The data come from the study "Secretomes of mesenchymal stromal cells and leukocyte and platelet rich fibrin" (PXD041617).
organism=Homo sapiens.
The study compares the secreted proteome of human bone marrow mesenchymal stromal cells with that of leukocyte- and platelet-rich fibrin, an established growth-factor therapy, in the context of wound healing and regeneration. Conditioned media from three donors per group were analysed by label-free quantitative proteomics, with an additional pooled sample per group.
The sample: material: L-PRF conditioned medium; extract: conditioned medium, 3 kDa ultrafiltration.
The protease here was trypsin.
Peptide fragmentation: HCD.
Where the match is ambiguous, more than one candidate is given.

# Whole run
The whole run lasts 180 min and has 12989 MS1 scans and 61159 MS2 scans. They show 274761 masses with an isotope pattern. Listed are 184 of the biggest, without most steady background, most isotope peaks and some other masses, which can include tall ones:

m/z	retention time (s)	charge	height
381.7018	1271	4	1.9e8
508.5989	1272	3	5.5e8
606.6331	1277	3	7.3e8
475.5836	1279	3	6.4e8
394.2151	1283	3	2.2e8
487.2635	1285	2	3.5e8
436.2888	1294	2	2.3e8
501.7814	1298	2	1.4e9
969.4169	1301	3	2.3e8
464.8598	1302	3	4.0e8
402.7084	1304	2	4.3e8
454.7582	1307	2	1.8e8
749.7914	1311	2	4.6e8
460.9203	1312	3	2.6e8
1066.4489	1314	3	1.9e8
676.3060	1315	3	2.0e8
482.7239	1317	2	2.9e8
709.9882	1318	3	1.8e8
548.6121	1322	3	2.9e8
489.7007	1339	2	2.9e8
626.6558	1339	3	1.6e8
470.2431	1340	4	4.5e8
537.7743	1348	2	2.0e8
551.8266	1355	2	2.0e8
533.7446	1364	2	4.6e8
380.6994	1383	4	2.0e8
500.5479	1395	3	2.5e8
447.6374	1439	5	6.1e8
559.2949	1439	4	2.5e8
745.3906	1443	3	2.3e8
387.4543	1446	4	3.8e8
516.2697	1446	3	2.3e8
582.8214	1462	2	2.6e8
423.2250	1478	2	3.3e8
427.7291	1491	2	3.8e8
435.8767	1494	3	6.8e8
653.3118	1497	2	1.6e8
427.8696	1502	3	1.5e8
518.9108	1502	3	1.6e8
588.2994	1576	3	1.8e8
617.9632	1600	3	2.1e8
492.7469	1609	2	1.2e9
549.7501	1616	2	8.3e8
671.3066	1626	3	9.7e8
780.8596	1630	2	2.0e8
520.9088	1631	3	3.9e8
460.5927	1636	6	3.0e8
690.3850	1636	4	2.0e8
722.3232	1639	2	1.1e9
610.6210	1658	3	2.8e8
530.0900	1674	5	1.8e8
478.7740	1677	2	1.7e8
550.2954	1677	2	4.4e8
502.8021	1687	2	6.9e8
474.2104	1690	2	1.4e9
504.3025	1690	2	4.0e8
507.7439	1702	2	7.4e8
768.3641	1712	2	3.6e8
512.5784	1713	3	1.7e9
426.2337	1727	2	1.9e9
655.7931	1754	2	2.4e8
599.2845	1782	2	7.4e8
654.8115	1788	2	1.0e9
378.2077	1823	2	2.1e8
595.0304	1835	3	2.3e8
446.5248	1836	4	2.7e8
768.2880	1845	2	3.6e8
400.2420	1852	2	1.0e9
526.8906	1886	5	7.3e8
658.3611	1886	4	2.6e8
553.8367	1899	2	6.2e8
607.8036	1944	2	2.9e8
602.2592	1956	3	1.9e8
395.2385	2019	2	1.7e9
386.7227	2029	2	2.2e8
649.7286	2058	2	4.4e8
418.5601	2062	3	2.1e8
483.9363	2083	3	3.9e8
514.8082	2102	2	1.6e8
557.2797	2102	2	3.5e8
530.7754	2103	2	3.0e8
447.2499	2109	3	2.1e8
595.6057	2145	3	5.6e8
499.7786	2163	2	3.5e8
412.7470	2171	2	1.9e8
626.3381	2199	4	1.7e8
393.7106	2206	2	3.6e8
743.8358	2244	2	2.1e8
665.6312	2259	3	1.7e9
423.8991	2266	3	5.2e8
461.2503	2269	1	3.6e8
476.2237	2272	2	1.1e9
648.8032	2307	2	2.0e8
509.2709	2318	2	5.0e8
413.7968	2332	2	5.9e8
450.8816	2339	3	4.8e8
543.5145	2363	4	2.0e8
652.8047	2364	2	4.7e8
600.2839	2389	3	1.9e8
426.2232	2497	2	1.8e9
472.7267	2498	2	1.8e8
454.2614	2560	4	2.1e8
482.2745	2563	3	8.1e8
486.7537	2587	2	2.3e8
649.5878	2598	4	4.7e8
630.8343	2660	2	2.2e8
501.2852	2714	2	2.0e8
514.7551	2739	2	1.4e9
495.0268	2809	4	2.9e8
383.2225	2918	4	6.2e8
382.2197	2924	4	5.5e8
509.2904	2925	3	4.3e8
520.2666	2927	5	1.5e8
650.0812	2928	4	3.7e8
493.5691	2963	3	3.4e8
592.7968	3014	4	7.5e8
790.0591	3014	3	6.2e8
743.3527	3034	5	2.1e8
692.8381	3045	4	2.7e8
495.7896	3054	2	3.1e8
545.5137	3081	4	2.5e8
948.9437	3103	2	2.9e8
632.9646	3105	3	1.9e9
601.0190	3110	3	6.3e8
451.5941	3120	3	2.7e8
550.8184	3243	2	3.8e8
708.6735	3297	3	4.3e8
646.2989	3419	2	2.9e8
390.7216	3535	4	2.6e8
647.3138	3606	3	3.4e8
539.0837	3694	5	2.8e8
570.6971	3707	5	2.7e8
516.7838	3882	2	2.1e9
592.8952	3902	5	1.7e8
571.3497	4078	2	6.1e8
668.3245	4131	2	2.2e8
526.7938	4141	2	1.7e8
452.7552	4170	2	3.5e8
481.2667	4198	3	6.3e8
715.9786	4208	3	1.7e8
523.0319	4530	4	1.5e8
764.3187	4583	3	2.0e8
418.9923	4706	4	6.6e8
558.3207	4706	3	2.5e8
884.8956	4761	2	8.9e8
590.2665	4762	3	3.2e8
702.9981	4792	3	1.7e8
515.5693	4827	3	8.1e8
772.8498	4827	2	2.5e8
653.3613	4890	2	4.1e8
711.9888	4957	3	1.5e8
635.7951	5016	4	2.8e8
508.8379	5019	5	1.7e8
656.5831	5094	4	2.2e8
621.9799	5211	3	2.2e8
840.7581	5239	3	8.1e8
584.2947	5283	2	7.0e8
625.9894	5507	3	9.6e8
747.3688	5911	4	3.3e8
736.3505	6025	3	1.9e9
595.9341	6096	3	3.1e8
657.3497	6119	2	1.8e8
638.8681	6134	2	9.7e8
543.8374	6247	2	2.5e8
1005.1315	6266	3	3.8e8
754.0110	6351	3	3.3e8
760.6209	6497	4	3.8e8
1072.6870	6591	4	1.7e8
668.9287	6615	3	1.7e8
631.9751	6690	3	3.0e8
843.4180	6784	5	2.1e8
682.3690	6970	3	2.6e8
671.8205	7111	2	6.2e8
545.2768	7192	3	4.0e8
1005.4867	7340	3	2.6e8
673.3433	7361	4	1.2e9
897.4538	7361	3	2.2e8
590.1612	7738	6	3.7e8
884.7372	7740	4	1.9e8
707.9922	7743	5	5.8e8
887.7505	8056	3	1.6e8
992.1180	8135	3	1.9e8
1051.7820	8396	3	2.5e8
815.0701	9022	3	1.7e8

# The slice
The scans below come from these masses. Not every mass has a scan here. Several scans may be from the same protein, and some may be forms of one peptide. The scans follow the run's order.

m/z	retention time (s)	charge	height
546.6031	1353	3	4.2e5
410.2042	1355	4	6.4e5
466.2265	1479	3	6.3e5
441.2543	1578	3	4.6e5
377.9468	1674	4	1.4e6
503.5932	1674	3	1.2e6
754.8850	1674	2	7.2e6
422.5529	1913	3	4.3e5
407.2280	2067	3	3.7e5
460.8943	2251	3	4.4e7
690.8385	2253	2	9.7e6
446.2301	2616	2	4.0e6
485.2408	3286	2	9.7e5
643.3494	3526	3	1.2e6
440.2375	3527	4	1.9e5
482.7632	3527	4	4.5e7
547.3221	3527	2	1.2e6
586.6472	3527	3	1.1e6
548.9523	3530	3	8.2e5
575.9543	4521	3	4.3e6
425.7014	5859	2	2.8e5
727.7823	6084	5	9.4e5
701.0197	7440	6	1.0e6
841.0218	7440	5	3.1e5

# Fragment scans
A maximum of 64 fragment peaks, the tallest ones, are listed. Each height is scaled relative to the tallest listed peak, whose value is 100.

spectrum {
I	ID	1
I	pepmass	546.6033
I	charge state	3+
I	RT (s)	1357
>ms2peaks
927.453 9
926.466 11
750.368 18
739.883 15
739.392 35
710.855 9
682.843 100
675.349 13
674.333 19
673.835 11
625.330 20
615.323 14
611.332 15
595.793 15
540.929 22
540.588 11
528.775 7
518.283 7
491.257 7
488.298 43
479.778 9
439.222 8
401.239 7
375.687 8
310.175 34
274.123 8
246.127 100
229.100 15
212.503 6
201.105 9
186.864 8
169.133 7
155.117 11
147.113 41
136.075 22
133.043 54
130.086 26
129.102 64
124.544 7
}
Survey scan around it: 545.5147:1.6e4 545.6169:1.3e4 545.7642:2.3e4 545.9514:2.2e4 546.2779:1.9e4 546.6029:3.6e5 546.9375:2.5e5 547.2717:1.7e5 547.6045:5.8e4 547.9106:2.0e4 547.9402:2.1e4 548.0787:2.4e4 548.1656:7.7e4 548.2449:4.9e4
Peaks accounted for:
y_1 +K 147.113
y_2 +Y 310.175
y_3 +E 439.222
y_6 +PVD 750.368
y_6++ 375.687
y_10++ 625.330
y_11++ +D 682.843
y_12++ +L 739.392
b_2 +C(+57.02)L 274.123
y_1-H2O 129.102
y_1-NH3 130.086
y_11-H2O++ 673.835
y_11-NH3++ 674.333
a_1 133.043
a_2 246.127
precursor-NH3+++ 540.929
immonium Y 136.075
Plausible peptides:
1. C(+57.02)LDNTRKPVDEYK, very high

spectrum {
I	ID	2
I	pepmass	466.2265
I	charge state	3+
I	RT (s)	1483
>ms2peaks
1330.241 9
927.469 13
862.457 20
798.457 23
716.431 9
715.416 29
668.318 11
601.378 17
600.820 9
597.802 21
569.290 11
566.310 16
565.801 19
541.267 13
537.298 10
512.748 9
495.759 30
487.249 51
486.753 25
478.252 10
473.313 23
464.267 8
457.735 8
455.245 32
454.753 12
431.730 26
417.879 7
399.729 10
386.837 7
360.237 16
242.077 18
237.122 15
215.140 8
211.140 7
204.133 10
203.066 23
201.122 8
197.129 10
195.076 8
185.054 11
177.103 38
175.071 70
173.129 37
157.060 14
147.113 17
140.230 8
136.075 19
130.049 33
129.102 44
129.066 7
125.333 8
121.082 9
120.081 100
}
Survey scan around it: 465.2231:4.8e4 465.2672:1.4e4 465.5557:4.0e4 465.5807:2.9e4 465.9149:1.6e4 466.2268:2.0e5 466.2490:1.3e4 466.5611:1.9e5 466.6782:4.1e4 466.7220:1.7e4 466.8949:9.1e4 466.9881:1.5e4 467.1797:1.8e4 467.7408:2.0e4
Peaks accounted for:
y_1 +K 147.113
y_2 +G 204.133
y_3 +R 360.237
y_4 +L 473.313
y_5 +Q 601.378
y_6 +N 715.416
y_7 +M(+15.99) 862.457
y_7++ 431.730
y_8++ +Q 495.759
y_9++ +F 569.290
y_10++ +G 597.802
b_2 +DS 203.066
y_1-H2O 129.102
y_7-CH4SO 798.457
y_7-CH4SO++ 399.729
y_8-NH3++ 487.249
y_9-CH4SO++ 537.298
y_10-CH4SO++ 565.801
b_2-H2O 185.054
b_3-H2O 242.077
a_2 175.071
immonium F 120.081
immonium F iso1 121.082
Plausible peptides:
1. DSGFQM(+15.99)NQLRGK, very high

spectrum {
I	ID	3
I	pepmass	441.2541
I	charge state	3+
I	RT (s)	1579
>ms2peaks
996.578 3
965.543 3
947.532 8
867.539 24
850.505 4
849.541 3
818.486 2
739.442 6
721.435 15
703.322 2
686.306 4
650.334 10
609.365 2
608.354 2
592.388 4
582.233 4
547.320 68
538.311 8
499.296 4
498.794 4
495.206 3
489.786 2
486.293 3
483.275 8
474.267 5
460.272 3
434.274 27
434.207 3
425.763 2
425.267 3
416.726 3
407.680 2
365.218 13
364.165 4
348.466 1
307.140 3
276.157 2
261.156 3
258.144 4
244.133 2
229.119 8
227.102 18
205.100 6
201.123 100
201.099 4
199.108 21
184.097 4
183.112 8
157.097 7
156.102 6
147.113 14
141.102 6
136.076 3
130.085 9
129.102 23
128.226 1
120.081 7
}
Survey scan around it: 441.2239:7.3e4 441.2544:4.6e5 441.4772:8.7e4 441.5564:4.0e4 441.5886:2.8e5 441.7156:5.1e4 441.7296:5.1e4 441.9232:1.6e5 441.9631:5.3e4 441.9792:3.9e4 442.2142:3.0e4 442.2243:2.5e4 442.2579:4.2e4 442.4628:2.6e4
Peaks accounted for:
y_1 +K 147.113
y_2 +E 276.157
y_4 +PL 486.293
y_7 +PRK 867.539
y_7++ 434.274
y_8 +E 996.578
y_8++ 498.794
y_9++ +P 547.320
y_9+++ 365.218
b_2 +DL 229.119
y_1-H2O 129.102
y_1-NH3 130.085
y_2-H2O 258.144
y_7-H2O 849.541
y_7-NH3 850.505
y_7-H2O++ 425.267
y_7-NH3++ 425.763
y_8-H2O++ 489.786
y_9-H2O++ 538.311
a_2 201.123
internal-PE-CO 199.108
internal-PE 227.102
internal-PRKPL 592.388
internal-PEPRK 608.354
internal-PRKPLE 721.435
y_8++ iso1 499.296
Plausible peptides:
1. DLPEPRKPLEK, very high

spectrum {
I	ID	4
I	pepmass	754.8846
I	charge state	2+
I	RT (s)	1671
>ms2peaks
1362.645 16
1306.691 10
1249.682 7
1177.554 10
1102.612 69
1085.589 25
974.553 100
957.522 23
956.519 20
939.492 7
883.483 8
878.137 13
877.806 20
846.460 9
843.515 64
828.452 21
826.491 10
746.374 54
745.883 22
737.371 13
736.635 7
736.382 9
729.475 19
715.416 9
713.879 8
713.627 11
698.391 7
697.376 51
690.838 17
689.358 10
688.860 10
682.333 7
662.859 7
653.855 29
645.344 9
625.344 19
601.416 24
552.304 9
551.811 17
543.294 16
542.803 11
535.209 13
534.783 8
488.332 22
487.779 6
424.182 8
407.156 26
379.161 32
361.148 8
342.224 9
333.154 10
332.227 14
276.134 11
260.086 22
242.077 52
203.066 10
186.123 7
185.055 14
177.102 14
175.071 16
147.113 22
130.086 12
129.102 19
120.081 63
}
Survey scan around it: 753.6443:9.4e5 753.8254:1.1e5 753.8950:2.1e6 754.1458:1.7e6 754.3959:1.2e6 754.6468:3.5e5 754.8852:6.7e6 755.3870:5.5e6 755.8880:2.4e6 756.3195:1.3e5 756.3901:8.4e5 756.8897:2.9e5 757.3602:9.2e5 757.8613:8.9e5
Against scan 2, the neutral mass is about 112.10 Da heavier. The peaks in common include that scan's b_2 and y_1. Shifted by that mass, divided by the ion's charge: scan 2's y_7 to 974.553 (y_8 here), y_7++ to 487.779 (y_8++ here), y_8++ to 551.811 (y_9++ here), y_9++ to 625.344 (y_10++ here), y_10++ to 653.855 (y_11++ here).
Peaks accounted for:
y_1 +K 147.113
y_3 +GK 332.227
y_4 +R 488.332
y_5 +L 601.416
y_6 +Q 729.475
y_7 +N 843.515
y_8 +M 974.553
y_8++ 487.779
y_9 +Q 1102.612
y_9++ 551.811
y_10 +F 1249.682
y_10++ 625.344
y_11 +G 1306.691
y_11++ 653.855
y_12++ +S 697.376
b_2 +DS 203.066
b_3 +G 260.086
b_4 +F 407.156
b_5 +Q 535.209
b_10 1177.554
b_12 +GK 1362.645
y_1-H2O 129.102
y_1-NH3 130.086
y_7-NH3 826.491
y_8-NH3 957.522
y_9-NH3 1085.589
y_9-NH3++ 543.294
y_11-NH3++ 645.344
y_12-NH3++ 688.860
b_2-H2O 185.055
b_3-H2O 242.077
a_2 175.071
a_4 379.161
precursor-H2O++ 745.883
precursor-NH3++ 746.374
internal-GK 186.123
internal-FQ 276.134
internal-GFQ 333.154
internal-RGK 342.224
immonium F 120.081
y_12-NH3++ iso1 689.358
Plausible peptides:
1. DSGFQMNQLRGKK, very high

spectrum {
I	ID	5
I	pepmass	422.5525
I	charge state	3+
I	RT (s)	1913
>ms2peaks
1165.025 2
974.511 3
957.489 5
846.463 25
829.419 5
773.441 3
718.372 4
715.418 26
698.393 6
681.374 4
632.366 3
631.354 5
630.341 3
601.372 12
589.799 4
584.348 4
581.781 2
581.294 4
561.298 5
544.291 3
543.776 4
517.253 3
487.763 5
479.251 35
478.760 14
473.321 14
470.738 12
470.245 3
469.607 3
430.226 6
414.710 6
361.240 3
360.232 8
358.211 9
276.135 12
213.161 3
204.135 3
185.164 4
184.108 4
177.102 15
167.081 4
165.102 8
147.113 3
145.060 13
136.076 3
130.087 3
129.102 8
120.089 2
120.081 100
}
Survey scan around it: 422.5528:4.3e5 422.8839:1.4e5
Compared with scan 2, this peptide measures about 131.02 Da lighter. The peaks in common include that scan's y_1, y_2, y_3, y_4, y_5 and y_6.
Peaks accounted for:
y_1 +K 147.113
y_2 +G 204.135
y_3 +R 360.232
y_4 +L 473.321
y_5 +Q 601.372
y_6 +N 715.418
y_6++ 358.211
y_7 +M 846.463
y_8 +Q 974.511
y_8++ 487.763
y_9++ +F 561.298
y_10++ +G 589.799
b_2 +SG 145.060
y_1-H2O 129.102
y_1-NH3 130.087
y_5-NH3 584.348
y_6-NH3 698.393
y_7-NH3 829.419
y_8-NH3 957.489
y_8-NH3++ 479.251
y_10-NH3++ 581.294
internal-FQ 276.135
immonium F 120.081
Plausible peptides:
1. SGFQMNQLRGK, very high

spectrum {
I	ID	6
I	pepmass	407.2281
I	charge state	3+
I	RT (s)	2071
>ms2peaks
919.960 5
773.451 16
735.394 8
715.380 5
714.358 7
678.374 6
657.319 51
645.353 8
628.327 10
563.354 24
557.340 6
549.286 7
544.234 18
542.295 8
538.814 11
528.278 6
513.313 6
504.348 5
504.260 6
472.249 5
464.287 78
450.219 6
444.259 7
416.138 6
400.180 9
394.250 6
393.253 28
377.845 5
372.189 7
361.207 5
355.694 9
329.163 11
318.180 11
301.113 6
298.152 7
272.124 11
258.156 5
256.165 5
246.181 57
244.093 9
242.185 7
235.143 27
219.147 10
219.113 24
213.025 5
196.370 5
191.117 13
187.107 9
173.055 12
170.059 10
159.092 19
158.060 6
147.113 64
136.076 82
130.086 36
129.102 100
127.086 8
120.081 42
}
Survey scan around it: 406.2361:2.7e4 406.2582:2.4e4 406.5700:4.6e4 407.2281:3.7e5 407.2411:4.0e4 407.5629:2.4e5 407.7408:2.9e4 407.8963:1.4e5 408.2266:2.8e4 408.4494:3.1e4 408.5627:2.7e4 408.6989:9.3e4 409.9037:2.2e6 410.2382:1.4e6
Peaks accounted for:
y_1 +K 147.113
y_2 +V 246.181
y_3 +F 393.253
y_4 +A 464.287
y_5 +V 563.354
y_6 +D 678.374
y_7 +G 735.394
b_2 +LK 242.185
b_6 542.295
b_7 +D 657.319
b_7++ 329.163
y_1-H2O 129.102
y_1-NH3 130.086
b_11-H2O++ 528.278
internal-DG 173.055
internal-AF-CO 191.117
internal-AF 219.113
internal-DGA 244.093
internal-GDV 272.124
internal-DGAG 301.113
internal-VAF 318.180
internal-KDGA 372.189
immonium F 120.081
Plausible peptides:
1. LKDGAGDVAFVK, very high

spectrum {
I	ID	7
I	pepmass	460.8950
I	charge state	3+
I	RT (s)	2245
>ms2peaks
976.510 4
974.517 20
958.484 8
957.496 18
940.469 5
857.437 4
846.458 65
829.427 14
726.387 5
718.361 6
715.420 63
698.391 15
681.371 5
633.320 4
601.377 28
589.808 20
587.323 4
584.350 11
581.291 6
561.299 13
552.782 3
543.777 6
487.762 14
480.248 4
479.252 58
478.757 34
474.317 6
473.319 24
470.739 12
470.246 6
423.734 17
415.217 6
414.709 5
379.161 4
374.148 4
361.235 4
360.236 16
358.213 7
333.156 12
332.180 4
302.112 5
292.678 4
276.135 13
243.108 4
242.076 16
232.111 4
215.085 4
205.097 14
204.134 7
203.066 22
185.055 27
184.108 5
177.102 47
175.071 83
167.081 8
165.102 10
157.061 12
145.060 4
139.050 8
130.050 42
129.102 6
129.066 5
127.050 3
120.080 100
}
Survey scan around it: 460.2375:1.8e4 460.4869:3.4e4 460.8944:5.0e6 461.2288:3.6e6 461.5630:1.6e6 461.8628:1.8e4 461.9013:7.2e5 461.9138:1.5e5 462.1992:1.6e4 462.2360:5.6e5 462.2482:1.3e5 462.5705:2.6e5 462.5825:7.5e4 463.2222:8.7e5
Against scan 2, this peptide measures about 15.99 Da lighter. Shared peaks include scan 2's b_2, y_2, y_3, y_4, y_5 and y_6. Moved by the same mass, divided by the ion's charge: that scan's y_7 to 846.458, y_7++ to 423.734, y_8++ to 487.762, y_9++ to 561.299, y_10++ to 589.808.
Peaks accounted for:
y_2 +GK 204.134
y_3 +R 360.236
y_4 +L 473.319
y_5 +Q 601.377
y_6 +N 715.420
y_6++ 358.213
y_7 +M 846.458
y_7++ 423.734
y_8 +Q 974.517
y_8++ 487.762
y_9++ +F 561.299
y_10++ +G 589.808
y_11++ +S 633.320
b_2 +DS 203.066
y_1-H2O 129.102
y_5-NH3 584.350
y_5-NH3++ 292.678
y_6-NH3 698.391
y_7-NH3 829.427
y_7-NH3++ 415.217
y_8-NH3 957.496
y_8-NH3++ 479.252
y_9-NH3++ 552.782
y_10-NH3++ 581.291
b_2-H2O 185.055
b_3-H2O 242.076
a_2 175.071
internal-SG-H2O 127.050
internal-SG 145.060
internal-GF-CO 177.102
internal-GF 205.097
internal-NQ 243.108
internal-FQ 276.135
internal-GFQ 333.156
internal-QMN 374.148
immonium F 120.080
Plausible peptides:
1. DSGFQMNQLRGK, very high

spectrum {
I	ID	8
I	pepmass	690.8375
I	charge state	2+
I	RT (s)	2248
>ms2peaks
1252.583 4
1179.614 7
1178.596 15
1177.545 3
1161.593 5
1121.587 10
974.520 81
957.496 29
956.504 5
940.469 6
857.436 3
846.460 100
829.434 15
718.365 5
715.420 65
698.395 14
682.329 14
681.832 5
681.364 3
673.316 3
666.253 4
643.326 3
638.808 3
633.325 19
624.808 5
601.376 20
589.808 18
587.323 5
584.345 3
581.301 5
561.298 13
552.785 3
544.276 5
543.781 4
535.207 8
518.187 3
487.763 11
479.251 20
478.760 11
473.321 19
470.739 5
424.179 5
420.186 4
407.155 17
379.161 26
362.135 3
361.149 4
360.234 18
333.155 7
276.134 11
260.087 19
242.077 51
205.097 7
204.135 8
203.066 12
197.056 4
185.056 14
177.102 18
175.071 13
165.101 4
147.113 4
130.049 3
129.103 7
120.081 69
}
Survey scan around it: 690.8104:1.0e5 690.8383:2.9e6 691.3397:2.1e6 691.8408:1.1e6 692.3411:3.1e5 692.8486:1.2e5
Same neutral mass as scan 7, at another charge and at about the same time. Recurring here: that scan's y_5, y_6, y_7, y_8, y_8++, y_9++, y_10++ and y_11++.
Peaks accounted for:
y_1 +K 147.113
y_2 +G 204.135
y_3 +R 360.234
y_4 +L 473.321
y_5 +Q 601.376
y_6 +N 715.420
y_7 +M 846.460
y_8 +Q 974.520
y_8++ 487.763
y_9 +F 1121.587
y_9++ 561.298
y_10++ +G 589.808
y_11++ +S 633.325
b_2 +DS 203.066
b_3 +G 260.087
b_4 +F 407.155
b_6 +QM 666.253
b_10 1177.545
y_1-H2O 129.103
y_5-NH3 584.345
y_6-NH3 698.395
y_7-NH3 829.434
y_8-NH3 957.496
y_8-NH3++ 479.251
y_9-NH3++ 552.785
y_10-NH3 1161.593
y_11-NH3++ 624.808
b_2-H2O 185.056
b_3-H2O 242.077
b_5-NH3 518.187
a_2 175.071
a_4 379.161
precursor-H2O++ 681.832
precursor-NH3++ 682.329
internal-GF-CO 177.102
internal-GF 205.097
internal-FQ 276.134
internal-GFQ 333.155
internal-SGFQ 420.186
immonium F 120.081
Plausible peptides:
1. DSGFQMNQLRGK, very high

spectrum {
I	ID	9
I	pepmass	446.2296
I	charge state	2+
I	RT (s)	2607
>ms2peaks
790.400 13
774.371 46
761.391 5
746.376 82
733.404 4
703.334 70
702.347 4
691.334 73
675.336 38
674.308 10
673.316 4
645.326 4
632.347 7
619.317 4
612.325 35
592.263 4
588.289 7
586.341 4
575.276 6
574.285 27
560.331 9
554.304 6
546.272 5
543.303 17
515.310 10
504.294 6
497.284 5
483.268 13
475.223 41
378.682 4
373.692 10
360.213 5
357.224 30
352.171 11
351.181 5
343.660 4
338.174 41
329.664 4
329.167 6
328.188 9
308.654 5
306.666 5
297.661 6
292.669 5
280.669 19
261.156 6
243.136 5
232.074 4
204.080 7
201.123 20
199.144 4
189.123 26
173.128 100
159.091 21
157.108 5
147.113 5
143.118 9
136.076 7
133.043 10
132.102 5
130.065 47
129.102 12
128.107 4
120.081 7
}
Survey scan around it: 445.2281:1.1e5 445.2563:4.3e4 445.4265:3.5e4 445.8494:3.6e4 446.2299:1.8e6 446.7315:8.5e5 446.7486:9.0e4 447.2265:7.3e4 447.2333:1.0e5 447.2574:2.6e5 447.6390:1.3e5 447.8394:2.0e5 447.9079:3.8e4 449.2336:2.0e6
Peaks accounted for:
y_2 +AV 189.123
y_5 +RWC(+57.02) 691.334
y_6 +V 790.400
b_2 +TV 201.123
b_3 +R 357.224
b_4 +W 543.303
b_5 +C(+57.02) 703.334
b_5++ 352.171
b_6 +A 774.371
y_5-NH3 674.308
b_5-NH3++ 343.660
b_6-H2O++ 378.682
a_2 173.128
a_4 515.310
a_5 675.336
a_6 746.376
internal-C(+57.02)A-CO 204.080
internal-C(+57.02)A 232.074
immonium C(cam) 133.043
immonium W 159.091
Plausible peptides:
1. TVRWC(+57.02)AV, very high

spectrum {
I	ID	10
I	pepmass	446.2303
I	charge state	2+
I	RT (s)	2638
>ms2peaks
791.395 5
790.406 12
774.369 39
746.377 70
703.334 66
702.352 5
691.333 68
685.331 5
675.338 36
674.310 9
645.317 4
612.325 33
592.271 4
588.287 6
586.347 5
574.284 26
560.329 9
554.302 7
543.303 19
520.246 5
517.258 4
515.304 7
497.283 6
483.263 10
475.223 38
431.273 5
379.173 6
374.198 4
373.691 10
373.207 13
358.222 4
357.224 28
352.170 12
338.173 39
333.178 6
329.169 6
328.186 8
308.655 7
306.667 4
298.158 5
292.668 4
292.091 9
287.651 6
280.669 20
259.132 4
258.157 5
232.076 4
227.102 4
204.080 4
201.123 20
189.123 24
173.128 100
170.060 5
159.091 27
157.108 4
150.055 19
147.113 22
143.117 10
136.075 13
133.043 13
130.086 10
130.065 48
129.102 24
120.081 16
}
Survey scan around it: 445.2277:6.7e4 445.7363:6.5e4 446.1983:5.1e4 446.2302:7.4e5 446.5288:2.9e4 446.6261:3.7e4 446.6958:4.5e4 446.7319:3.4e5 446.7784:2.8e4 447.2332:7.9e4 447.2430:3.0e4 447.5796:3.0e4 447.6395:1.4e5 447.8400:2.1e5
The same precursor as scan 9. The peaks in common include scan 9's b_3, b_4, b_5, b_5++, b_6, y_2, y_5 and y_6.
Peaks accounted for:
y_2 +AV 189.123
y_5 +RWC(+57.02) 691.333
y_6 +V 790.406
b_2 +TV 201.123
b_3 +R 357.224
b_4 +W 543.303
b_5 +C(+57.02) 703.334
b_5++ 352.170
b_6 +A 774.369
y_5-NH3 674.310
b_6-NH3++ 379.173
a_2 173.128
a_5 675.338
a_6 746.377
internal-C(+57.02)A-CO 204.080
internal-C(+57.02)A 232.076
immonium C(cam) 133.043
immonium W 159.091
Plausible peptides:
1. TVRWC(+57.02)AV, very high

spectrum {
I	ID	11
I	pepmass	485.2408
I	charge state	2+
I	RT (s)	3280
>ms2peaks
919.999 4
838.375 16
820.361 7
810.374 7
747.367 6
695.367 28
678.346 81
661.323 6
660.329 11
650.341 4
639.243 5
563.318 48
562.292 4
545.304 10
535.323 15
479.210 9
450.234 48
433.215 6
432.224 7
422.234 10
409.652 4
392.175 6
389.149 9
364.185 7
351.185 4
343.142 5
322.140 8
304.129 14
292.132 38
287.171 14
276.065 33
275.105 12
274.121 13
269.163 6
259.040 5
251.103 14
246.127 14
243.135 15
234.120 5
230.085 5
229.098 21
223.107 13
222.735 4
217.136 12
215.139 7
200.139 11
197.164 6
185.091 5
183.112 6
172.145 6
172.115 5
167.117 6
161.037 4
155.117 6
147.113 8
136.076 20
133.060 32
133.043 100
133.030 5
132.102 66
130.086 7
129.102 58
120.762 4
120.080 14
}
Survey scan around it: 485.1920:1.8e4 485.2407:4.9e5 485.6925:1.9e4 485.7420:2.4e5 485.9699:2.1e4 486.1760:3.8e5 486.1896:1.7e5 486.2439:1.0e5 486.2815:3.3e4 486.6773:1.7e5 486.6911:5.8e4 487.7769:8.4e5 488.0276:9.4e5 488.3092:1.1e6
Peaks accounted for:
y_1 +I 132.102
y_2 +C(+57.02) 292.132
b_2 +KA 200.139
b_3 +S 287.171
b_4 +Y 450.234
b_5 +L 563.318
b_6 +D 678.346
b_7 +C(+57.02) 838.375
y_2-H2O 274.121
y_3-H2O 389.149
b_2-NH3 183.112
b_3-H2O 269.163
b_4-H2O 432.224
b_5-H2O 545.304
b_6-H2O 660.329
b_6-NH3 661.323
b_7-H2O 820.361
a_2 172.145
a_5 535.323
internal-SY-CO 223.107
internal-SY 251.103
internal-DC(+57.02) 276.065
internal-ASY-H2O 304.129
internal-ASY 322.140
internal-SYL 364.185
internal-SYLD 479.210
immonium C(cam) 133.043
immonium Y 136.076
Plausible peptides:
1. KASYLDC(+57.02)I, very high

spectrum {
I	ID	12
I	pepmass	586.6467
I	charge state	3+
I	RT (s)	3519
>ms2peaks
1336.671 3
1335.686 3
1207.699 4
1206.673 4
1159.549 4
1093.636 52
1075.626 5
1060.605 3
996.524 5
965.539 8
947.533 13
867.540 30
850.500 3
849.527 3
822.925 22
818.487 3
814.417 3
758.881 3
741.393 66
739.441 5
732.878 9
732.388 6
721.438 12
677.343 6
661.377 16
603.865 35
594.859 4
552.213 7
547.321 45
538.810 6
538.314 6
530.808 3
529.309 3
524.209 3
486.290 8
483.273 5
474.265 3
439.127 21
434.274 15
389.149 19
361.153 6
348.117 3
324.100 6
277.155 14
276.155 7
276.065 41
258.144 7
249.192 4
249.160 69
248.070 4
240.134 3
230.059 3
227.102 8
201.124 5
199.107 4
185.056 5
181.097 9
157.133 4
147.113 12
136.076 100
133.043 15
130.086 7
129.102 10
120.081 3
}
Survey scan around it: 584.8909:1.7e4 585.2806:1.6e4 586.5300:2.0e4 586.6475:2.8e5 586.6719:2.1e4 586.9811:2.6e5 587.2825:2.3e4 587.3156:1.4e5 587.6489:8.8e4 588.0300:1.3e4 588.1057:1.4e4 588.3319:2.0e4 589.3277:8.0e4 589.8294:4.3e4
Against scan 3, the neutral mass is about 436.18 Da heavier. Shared peaks include that scan's y_1, y_2, y_4, y_7, y_7++ and y_9++.
Peaks accounted for:
y_1 +K 147.113
y_2 +E 276.155
y_4 +PL 486.290
y_7 +PRK 867.540
y_7++ 434.274
y_9 +PE 1093.636
y_9++ 547.321
y_10++ +L 603.865
y_11++ +D 661.377
y_12++ +C(+57.02) 741.393
y_13++ +Y 822.925
b_2 +LY 277.155
b_4 +C(+57.02)D 552.213
y_1-H2O 129.102
y_1-NH3 130.086
y_2-H2O 258.144
y_7-H2O 849.527
y_9-H2O 1075.626
y_9-H2O++ 538.314
y_9-NH3++ 538.810
y_10-H2O++ 594.859
y_12-H2O++ 732.388
y_13-NH3++ 814.417
a_2 249.160
internal-PE-CO 199.107
internal-PE 227.102
internal-C(+57.02)D-CO 248.070
internal-C(+57.02)D 276.065
internal-YC(+57.02) 324.100
internal-C(+57.02)DL 389.149
internal-YC(+57.02)D 439.127
internal-PRKPLE 721.438
immonium C(cam) 133.043
immonium Y 136.076
Plausible peptides:
1. LYC(+57.02)DLPEPRKPLEK, very high

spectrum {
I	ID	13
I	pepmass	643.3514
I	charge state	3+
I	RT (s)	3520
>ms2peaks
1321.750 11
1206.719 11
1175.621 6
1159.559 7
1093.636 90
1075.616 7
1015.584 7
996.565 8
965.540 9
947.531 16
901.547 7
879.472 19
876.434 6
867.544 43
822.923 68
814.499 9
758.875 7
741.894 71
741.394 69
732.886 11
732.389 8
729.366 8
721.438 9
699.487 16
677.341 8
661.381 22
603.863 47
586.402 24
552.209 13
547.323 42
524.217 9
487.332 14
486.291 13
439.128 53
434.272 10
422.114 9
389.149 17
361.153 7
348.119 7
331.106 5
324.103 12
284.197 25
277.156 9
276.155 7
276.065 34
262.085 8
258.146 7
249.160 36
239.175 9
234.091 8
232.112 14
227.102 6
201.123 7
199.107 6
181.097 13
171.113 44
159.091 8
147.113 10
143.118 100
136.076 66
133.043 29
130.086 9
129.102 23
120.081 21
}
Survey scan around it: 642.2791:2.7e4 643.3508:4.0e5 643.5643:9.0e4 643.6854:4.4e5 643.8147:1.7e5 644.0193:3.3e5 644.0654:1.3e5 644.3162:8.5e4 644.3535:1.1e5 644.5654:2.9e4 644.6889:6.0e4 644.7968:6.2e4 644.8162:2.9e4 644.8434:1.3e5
Against scan 12, the neutral mass is about 170.11 Da heavier. The two peak together, so the shorter may have broken off the longer in the ion source. Shared peaks include scan 12's y_7, y_7++, y_9, y_9++, y_10++, y_11++, y_12++ and y_13++.
Peaks accounted for:
y_1 +K 147.113
y_2 +E 276.155
y_4 +PL 486.291
y_7 +PRK 867.544
y_7++ 434.272
y_9 +PE 1093.636
y_9++ 547.323
y_10 +L 1206.719
y_10++ 603.863
y_11 +D 1321.750
y_11++ 661.381
y_12++ +C(+57.02) 741.394
y_13++ +Y 822.923
y_14++ +L 879.472
b_2 +GL 171.113
b_3 +L 284.197
y_1-H2O 129.102
y_1-NH3 130.086
y_2-H2O 258.146
y_9-H2O 1075.616
y_12-H2O++ 732.389
y_12-NH3++ 732.886
a_2 143.118
internal-PE-CO 199.107
internal-PE 227.102
internal-LY-CO 249.160
internal-C(+57.02)D 276.065
internal-LY 277.156
internal-YC(+57.02) 324.103
internal-C(+57.02)DL 389.149
internal-YC(+57.02)D 439.128
internal-LYC(+57.02)D 552.209
internal-PRKPLE 721.438
immonium C(cam) 133.043
immonium Y 136.076
y_12++ iso1 741.894
Plausible peptides:
1. GLLYC(+57.02)DLPEPRKPLEK, very high

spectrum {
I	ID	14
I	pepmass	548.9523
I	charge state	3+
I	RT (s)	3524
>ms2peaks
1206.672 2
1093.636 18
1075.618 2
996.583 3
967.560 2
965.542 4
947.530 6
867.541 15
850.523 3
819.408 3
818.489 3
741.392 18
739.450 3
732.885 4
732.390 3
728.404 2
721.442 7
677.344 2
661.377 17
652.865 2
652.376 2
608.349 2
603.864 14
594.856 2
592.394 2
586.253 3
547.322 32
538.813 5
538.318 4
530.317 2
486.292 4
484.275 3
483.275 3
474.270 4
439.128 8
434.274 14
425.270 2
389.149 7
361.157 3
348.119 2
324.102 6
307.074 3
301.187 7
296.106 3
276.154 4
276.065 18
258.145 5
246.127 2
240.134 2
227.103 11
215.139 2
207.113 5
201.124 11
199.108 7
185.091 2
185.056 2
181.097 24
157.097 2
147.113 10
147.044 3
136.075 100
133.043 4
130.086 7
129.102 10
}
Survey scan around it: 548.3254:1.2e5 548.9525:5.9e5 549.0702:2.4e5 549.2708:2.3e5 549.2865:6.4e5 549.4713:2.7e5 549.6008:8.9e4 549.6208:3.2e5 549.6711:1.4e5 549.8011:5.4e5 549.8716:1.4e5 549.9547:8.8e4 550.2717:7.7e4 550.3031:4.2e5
Compared with scan 12, the neutral mass is about 113.08 Da lighter. Shared peaks include that scan's y_4, y_7, y_7++, y_9, y_9++, y_10++, y_11++ and y_12++. Moved by the same mass: that scan's b_4 to 439.128 (b_3 here).
Peaks accounted for:
y_1 +K 147.113
y_2 +E 276.154
y_4 +PL 486.292
y_7 +PRK 867.541
y_7++ 434.274
y_8 +E 996.583
y_9 +P 1093.636
y_9++ 547.322
y_10++ +L 603.864
y_11++ +D 661.377
y_12++ +C(+57.02) 741.392
b_2 +YC(+57.02) 324.102
b_3 +D 439.128
y_1-H2O 129.102
y_1-NH3 130.086
y_2-H2O 258.145
y_7-H2O++ 425.270
y_9-H2O 1075.618
y_9-H2O++ 538.318
y_9-NH3++ 538.813
y_10-H2O++ 594.856
y_11-H2O++ 652.376
y_11-NH3++ 652.865
y_12-H2O++ 732.390
y_12-NH3++ 732.885
a_2 296.106
internal-PE-CO 199.108
internal-PE 227.103
internal-C(+57.02)D 276.065
internal-C(+57.02)DL 389.149
internal-PRKPL 592.394
internal-PEPRK 608.349
immonium C(cam) 133.043
immonium Y 136.075
Plausible peptides:
1. YC(+57.02)DLPEPRKPLEK, very high

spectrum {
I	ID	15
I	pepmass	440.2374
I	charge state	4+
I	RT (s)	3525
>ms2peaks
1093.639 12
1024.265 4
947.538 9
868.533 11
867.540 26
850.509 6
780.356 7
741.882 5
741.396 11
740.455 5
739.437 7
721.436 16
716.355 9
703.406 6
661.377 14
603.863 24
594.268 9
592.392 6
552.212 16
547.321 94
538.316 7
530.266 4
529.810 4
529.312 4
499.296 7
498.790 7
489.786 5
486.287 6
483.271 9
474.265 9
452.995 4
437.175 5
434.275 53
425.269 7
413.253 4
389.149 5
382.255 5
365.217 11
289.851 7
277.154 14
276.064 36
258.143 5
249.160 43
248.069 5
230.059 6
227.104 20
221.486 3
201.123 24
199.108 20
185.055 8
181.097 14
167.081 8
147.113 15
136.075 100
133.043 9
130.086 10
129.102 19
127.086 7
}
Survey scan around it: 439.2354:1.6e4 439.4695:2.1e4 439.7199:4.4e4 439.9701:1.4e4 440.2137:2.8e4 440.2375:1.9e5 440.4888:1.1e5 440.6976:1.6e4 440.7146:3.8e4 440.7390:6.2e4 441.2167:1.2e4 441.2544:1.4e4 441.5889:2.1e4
The same neutral mass as scan 12, in a different charge state and at about the same time. The peaks in common include that scan's y_4, y_7, y_7++, y_9, y_9++, y_10++, y_11++ and y_12++.
Peaks accounted for:
y_1 +K 147.113
y_4 +PLE 486.287
y_7 +PRK 867.540
y_7++ 434.275
y_7+++ 289.851
y_8++ +E 498.790
y_9 +P 1093.639
y_9++ 547.321
y_9+++ 365.217
y_10++ +L 603.863
y_11++ +D 661.377
y_12++ +C(+57.02) 741.396
b_2 +LY 277.154
b_4 +C(+57.02)D 552.212
b_12++ 741.882
y_1-H2O 129.102
y_1-NH3 130.086
y_2-H2O 258.143
y_7-NH3 850.509
y_7-H2O++ 425.269
y_8-H2O++ 489.786
y_9-H2O++ 538.316
a_2 249.160
internal-PE-CO 199.108
internal-PE 227.104
internal-C(+57.02)D-CO 248.069
internal-C(+57.02)D 276.064
internal-PRK 382.255
internal-C(+57.02)DL 389.149
internal-PRKPL 592.392
internal-PRKPLE 721.436
immonium C(cam) 133.043
immonium Y 136.075
y_8++ iso1 499.296
Plausible peptides:
1. LYC(+57.02)DLPEPRKPLEK, very high

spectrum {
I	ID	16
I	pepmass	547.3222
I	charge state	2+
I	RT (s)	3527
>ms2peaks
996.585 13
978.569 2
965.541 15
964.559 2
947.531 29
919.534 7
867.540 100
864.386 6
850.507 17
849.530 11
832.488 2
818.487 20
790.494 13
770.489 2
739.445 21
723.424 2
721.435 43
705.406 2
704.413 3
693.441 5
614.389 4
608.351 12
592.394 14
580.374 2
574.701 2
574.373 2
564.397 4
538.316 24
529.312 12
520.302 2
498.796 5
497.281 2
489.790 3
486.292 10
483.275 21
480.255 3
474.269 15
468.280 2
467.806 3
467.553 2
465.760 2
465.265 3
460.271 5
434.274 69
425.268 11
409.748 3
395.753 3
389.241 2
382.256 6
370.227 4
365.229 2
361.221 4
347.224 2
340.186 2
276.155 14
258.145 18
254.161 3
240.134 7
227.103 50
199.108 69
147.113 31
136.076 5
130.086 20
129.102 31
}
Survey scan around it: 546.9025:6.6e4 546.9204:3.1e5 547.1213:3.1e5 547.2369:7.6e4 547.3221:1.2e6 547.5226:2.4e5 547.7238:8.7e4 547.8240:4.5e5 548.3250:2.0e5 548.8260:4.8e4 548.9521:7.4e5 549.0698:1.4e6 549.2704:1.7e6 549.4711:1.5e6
Relative to scan 3, this peptide measures about 228.11 Da lighter. Recurring here: that scan's y_1, y_2, y_4, y_7, y_7++, y_8 and y_8++.
Peaks accounted for:
y_1 +K 147.113
y_2 +E 276.155
y_3 +L 389.241
y_4 +P 486.292
y_5 +K 614.389
y_6 +R 770.489
y_7 +P 867.540
y_7++ 434.274
y_8 +E 996.585
y_8++ 498.796
b_2 +PE 227.103
b_4 +PR 480.255
b_5 +K 608.351
b_6 +P 705.406
b_7 +L 818.487
b_7++ 409.748
b_8 +E 947.531
b_8++ 474.269
y_1-H2O 129.102
y_1-NH3 130.086
y_2-H2O 258.145
y_4-H2O 468.280
y_7-H2O 849.530
y_7-NH3 850.507
y_7-H2O++ 425.268
y_8-H2O 978.569
y_8-H2O++ 489.790
b_8-H2O++ 465.265
b_8-NH3++ 465.760
a_2 199.108
a_7 790.494
a_8 919.534
precursor-H2O++ 538.316
internal-PR 254.161
internal-PLE 340.186
internal-PRK 382.256
internal-PRKPL 592.394
internal-PRKPLE 721.435
Plausible peptides:
1. PEPRKPLEK, very high

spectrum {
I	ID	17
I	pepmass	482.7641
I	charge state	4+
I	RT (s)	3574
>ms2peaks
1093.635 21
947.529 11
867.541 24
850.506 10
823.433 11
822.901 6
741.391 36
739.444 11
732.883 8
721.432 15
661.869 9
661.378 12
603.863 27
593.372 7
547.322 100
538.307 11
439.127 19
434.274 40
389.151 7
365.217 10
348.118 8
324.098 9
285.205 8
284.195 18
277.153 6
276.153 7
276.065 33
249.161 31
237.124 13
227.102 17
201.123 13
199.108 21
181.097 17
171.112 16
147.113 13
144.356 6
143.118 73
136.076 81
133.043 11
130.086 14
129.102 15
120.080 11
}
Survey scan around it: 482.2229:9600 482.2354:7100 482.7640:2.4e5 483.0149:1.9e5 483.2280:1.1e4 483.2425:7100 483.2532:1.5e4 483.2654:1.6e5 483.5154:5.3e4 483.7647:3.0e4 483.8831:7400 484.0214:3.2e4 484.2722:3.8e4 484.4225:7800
Same neutral mass as scan 13, at another charge. Shared peaks include scan 13's y_2, y_7, y_7++, y_9, y_9++, y_10++, y_11++ and y_12++.
Peaks accounted for:
y_1 +K 147.113
y_2 +E 276.153
y_7 867.541
y_7++ 434.274
y_9 +PE 1093.635
y_9++ 547.322
y_9+++ 365.217
y_10++ +L 603.863
y_11++ +D 661.378
y_12++ +C(+57.02) 741.391
b_2 +GL 171.112
b_3 +L 284.195
y_1-H2O 129.102
y_1-NH3 130.086
y_7-NH3 850.506
y_12-NH3++ 732.883
a_2 143.118
internal-PE-CO 199.108
internal-PE 227.102
internal-LY-CO 249.161
internal-C(+57.02)D 276.065
internal-LY 277.153
internal-RK 285.205
internal-YC(+57.02) 324.098
internal-C(+57.02)DL 389.151
internal-YC(+57.02)D 439.127
internal-PRKPLE 721.432
immonium C(cam) 133.043
immonium Y 136.076
Plausible peptides:
1. GLLYC(+57.02)DLPEPRKPLEK, very high

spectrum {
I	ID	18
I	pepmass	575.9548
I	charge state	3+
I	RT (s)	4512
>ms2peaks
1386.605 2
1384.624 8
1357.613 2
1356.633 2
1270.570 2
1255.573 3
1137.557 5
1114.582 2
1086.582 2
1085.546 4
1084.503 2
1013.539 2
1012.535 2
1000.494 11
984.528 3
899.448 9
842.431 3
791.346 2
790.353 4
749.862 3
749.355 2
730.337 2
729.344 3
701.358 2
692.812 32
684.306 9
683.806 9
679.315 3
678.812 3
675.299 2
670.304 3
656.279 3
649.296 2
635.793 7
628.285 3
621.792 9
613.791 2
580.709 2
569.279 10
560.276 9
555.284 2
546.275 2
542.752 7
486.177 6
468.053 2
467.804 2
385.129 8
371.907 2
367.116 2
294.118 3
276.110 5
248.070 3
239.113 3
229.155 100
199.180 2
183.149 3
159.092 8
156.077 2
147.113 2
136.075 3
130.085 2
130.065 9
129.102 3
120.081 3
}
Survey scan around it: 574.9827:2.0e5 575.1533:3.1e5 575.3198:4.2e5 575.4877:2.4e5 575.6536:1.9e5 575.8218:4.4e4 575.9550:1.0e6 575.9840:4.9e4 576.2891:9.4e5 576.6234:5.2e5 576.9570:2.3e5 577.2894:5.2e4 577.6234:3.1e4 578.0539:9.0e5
Peaks accounted for:
y_2 +PI 229.155
b_2 +SC(+57.02) 248.070
b_3 +H 385.129
b_4 +T 486.177
b_6 +GL 656.279
b_11 1084.503
b_11++ 542.752
b_12 +W 1270.570
b_12++ 635.793
b_13 +N 1384.624
b_13++ 692.812
b_14++ +I 749.355
b_3-H2O 367.116
b_13-H2O++ 683.806
b_13-NH3++ 684.306
a_6 628.285
internal-HT 239.113
immonium W 159.092
b_14++ iso1 749.862
Plausible peptides:
1. SC(+57.02)HTGLGRSAGWNIPI, very high

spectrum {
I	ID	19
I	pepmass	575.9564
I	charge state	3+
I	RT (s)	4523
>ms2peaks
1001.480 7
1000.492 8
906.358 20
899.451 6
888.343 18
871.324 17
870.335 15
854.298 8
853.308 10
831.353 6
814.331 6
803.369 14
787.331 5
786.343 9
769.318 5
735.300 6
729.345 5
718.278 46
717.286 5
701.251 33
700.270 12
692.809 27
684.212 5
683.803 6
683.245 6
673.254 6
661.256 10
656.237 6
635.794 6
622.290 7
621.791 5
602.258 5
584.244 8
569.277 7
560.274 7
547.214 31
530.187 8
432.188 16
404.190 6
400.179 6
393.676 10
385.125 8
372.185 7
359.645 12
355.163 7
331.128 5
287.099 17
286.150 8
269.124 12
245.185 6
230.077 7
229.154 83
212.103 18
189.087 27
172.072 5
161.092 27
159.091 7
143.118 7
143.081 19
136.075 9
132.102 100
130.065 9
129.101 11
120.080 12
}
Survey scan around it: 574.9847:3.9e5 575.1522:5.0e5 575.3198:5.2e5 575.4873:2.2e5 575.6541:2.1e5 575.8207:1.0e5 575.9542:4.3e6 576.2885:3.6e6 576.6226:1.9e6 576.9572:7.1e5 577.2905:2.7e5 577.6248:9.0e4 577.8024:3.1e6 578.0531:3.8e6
Same precursor as scan 18 and at about the same time. Shared peaks include scan 18's b_3, b_12++, b_13++ and y_2.
Peaks accounted for:
y_1 +I 132.102
y_2 +P 229.154
b_3 +SC(+57.02)H 385.125
b_12++ 635.794
b_13++ +N 692.809
b_13-H2O++ 683.803
immonium W 159.091
Plausible peptides:
1. SC(+57.02)HTGLGRSAGWNIPI, moderate

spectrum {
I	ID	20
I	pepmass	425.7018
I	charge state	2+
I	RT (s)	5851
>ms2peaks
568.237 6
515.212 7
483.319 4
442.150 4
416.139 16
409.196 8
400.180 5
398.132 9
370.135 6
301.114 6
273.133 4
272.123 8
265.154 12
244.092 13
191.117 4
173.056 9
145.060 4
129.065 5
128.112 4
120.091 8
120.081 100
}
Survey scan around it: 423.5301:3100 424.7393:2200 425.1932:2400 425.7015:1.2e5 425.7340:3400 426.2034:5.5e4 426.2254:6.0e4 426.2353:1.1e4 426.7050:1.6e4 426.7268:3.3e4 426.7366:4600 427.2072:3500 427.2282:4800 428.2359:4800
Peaks accounted for:
y_2 +FV 265.154
b_2 +DG 173.056
b_3 +A 244.092
b_4 +G 301.114
b_5 +D 416.139
b_6 +V 515.212
b_5-H2O 398.132
b_7-H2O 568.237
a_2 145.060
internal-GA 129.065
internal-GDV 272.123
immonium F 120.081
Plausible peptides:
1. DGAGDVAFV, very high

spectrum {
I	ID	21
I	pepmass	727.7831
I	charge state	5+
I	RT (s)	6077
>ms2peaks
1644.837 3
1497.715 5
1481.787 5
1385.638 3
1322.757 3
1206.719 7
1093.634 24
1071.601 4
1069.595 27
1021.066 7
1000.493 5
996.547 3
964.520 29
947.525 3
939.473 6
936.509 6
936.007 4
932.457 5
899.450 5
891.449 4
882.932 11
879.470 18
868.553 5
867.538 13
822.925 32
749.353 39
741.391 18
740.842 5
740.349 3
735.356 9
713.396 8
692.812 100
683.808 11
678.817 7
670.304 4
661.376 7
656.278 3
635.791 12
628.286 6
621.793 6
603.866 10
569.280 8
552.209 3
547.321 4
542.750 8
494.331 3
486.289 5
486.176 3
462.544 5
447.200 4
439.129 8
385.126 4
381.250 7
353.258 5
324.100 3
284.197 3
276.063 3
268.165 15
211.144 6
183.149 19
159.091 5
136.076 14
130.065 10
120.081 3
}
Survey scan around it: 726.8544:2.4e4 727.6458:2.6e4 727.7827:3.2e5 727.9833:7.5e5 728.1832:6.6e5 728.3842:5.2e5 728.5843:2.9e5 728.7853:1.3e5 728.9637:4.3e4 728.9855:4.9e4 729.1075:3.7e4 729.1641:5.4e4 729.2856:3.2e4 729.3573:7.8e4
Compared with scan 13, the neutral mass is about 1706.85 Da heavier. The peaks in common include that scan's y_9, y_9++, y_10, y_10++, y_11++, y_12++, y_13++ and y_14++.
Peaks accounted for:
y_4 486.289
y_7 +PRK 867.538
y_9 +PE 1093.634
y_9++ 547.321
y_10 +L 1206.719
y_10++ 603.866
y_11++ +D 661.376
y_12 +C(+57.02) 1481.787
y_12++ 741.391
y_13 +Y 1644.837
y_13++ 822.925
y_14++ +L 879.470
y_15++ +L 936.007
y_16++ +G 964.520
y_17++ +I 1021.066
y_18++ +P 1069.595
y_18+++ 713.396
b_3 +SC(+57.02)H 385.126
b_4 +T 486.176
b_6 +GL 656.278
b_11++ 542.750
b_12++ +W 635.791
b_13++ +N 692.812
b_14++ +I 749.353
b_17++ +PIG 882.932
b_18++ +L 939.473
b_13-H2O++ 683.808
b_14-H2O++ 740.349
b_14-NH3++ 740.842
a_6 628.286
internal-IP-CO 183.149
internal-IP 211.144
internal-PIG 268.165
internal-C(+57.02)D 276.063
internal-IGL 284.197
internal-YC(+57.02) 324.100
internal-IPIG 381.250
internal-YC(+57.02)D 439.129
internal-PIGLL 494.331
internal-LYC(+57.02)D 552.209
immonium Y 136.076
immonium W 159.091
y_15++ iso1 936.509
Plausible peptides:
1. SC(+57.02)HTGLGRSAGWNIPIGLLYC(+57.02)DLPEPRKPLEK, very high

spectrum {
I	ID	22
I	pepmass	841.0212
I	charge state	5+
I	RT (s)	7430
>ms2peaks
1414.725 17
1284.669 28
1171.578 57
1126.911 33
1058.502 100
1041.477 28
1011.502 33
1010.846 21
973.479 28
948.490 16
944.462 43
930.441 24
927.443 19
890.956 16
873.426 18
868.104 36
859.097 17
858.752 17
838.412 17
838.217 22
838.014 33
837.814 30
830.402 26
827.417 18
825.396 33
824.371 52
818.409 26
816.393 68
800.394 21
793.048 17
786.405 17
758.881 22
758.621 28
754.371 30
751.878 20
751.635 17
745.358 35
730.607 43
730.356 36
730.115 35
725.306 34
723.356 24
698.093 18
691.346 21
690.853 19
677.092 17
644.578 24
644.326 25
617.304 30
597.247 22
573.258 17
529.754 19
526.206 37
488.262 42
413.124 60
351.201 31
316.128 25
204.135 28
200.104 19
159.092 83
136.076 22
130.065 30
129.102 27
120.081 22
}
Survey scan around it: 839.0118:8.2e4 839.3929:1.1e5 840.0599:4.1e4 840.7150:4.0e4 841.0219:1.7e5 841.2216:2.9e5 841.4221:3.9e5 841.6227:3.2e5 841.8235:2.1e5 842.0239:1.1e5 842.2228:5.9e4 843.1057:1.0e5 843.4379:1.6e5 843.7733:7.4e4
Peaks accounted for:
y_2 +GK 204.135
y_3 +F 351.201
y_4 +H 488.262
y_5 +E 617.304
y_6 +Q 745.358
y_7 +A 816.393
y_8 +Q 944.462
y_9 +N 1058.502
y_9++ 529.754
y_10 +L 1171.578
y_11 +L 1284.669
y_13++ +WE 800.394
b_3 +DC(+57.02)H 413.124
b_4 +L 526.206
b_5 +A 597.247
b_6 +Q 725.306
b_7 +V 824.371
b_10++ +PSH 573.258
b_21+++ 754.371
b_23+++ +DL 830.402
b_24+++ +I 868.104
b_27+++ +WEL 1010.846
y_1-H2O 129.102
y_8-NH3 927.443
y_9-NH3 1041.477
b_15-H2O++ 827.417
internal-AQ 200.104
internal-WE 316.128
immonium F 120.081
immonium W 159.092
Plausible peptides:
1. DC(+57.02)HLAQVPSHTVVARSMGGKEDLIWELLNQAQEHFGK, very high

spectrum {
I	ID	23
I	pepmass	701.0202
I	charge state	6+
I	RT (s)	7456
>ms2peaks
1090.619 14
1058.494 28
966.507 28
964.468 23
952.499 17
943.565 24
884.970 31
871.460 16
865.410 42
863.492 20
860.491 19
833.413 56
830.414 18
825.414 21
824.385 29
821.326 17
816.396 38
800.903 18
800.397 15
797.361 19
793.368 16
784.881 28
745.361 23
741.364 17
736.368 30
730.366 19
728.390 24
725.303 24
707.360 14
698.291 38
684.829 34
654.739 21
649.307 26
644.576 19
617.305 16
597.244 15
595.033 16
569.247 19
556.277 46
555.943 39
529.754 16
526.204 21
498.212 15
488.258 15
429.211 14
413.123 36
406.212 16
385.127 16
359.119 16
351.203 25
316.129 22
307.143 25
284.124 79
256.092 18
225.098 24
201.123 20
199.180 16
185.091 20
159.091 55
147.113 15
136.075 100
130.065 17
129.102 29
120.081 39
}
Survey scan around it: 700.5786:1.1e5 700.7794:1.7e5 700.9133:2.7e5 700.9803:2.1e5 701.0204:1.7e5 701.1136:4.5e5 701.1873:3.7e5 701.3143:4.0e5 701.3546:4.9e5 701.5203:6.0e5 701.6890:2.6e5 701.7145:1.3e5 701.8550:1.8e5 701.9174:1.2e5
The same neutral mass as scan 22, at another charge and at about the same time. Shared peaks include that scan's y_3, y_4, y_5, y_6, y_7, y_9, y_9++ and y_13++.
Peaks accounted for:
y_1 +K 147.113
y_3 +FG 351.203
y_4 +H 488.258
y_5 +E 617.305
y_6 +Q 745.361
y_7 +A 816.396
y_9 +NQ 1058.494
y_9++ 529.754
y_12++ +ELL 707.360
y_13++ +W 800.397
b_3 +DC(+57.02)H 413.123
b_4 +L 526.204
b_5 +A 597.244
b_6 +Q 725.303
b_7 +V 824.385
b_23+++ 830.414
y_1-H2O 129.102
a_3 385.127
a_4 498.212
a_5 569.247
internal-IWE 429.211
immonium F 120.081
immonium W 159.091
y_13++ iso1 800.903
Plausible peptides:
1. DC(+57.02)HLAQVPSHTVVARSMGGKEDLIWELLNQAQEHFGK, high

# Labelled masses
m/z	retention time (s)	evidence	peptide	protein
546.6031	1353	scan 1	C(+57.02)LDNTRKPVDEYK	TF
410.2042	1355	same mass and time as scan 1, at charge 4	C(+57.02)LDNTRKPVDEYK	TF
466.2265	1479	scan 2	DSGFQM(+15.99)NQLRGK	TF
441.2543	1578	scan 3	DLPEPRKPLEK	TF
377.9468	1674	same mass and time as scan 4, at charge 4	DSGFQMNQLRGKK	TF
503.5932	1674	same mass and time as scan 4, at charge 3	DSGFQMNQLRGKK	TF
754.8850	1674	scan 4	DSGFQMNQLRGKK	TF
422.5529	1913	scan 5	SGFQMNQLRGK	TF
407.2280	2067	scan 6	LKDGAGDVAFVK	TF
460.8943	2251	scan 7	DSGFQMNQLRGK	TF
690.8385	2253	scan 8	DSGFQMNQLRGK	TF
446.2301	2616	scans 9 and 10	TVRWC(+57.02)AV	TF
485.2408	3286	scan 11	KASYLDC(+57.02)I	TF
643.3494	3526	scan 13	GLLYC(+57.02)DLPEPRKPLEK	TF
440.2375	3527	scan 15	LYC(+57.02)DLPEPRKPLEK	TF
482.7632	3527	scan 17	GLLYC(+57.02)DLPEPRKPLEK	TF
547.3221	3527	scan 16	PEPRKPLEK	TF
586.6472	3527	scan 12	LYC(+57.02)DLPEPRKPLEK	TF
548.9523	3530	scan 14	YC(+57.02)DLPEPRKPLEK	TF
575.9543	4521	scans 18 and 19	SC(+57.02)HTGLGRSAGWNIPI	TF
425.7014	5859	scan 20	DGAGDVAFV	TF
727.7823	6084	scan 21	SC(+57.02)HTGLGRSAGWNIPIGLLYC(+57.02)DLPEPRKPLEK	TF
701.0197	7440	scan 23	DC(+57.02)HLAQVPSHTVVARSMGGKEDLIWELLNQAQEHFGK	TF
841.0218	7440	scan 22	DC(+57.02)HLAQVPSHTVVARSMGGKEDLIWELLNQAQEHFGK	TF

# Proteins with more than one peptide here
- Scans 1, 2, 3, 4, 5, 6, 7, 8, 9, 10, 11, 12, 13, 14, 15, 16, 17, 18, 20, 21, 22 and 23: 16 peptides of Serotransferrin (TF, P02787). These scans cover residues 24-30, 61-68, 123-167, 214-225 and 246-295 of its 698 residues. Scan 19 may belong here too.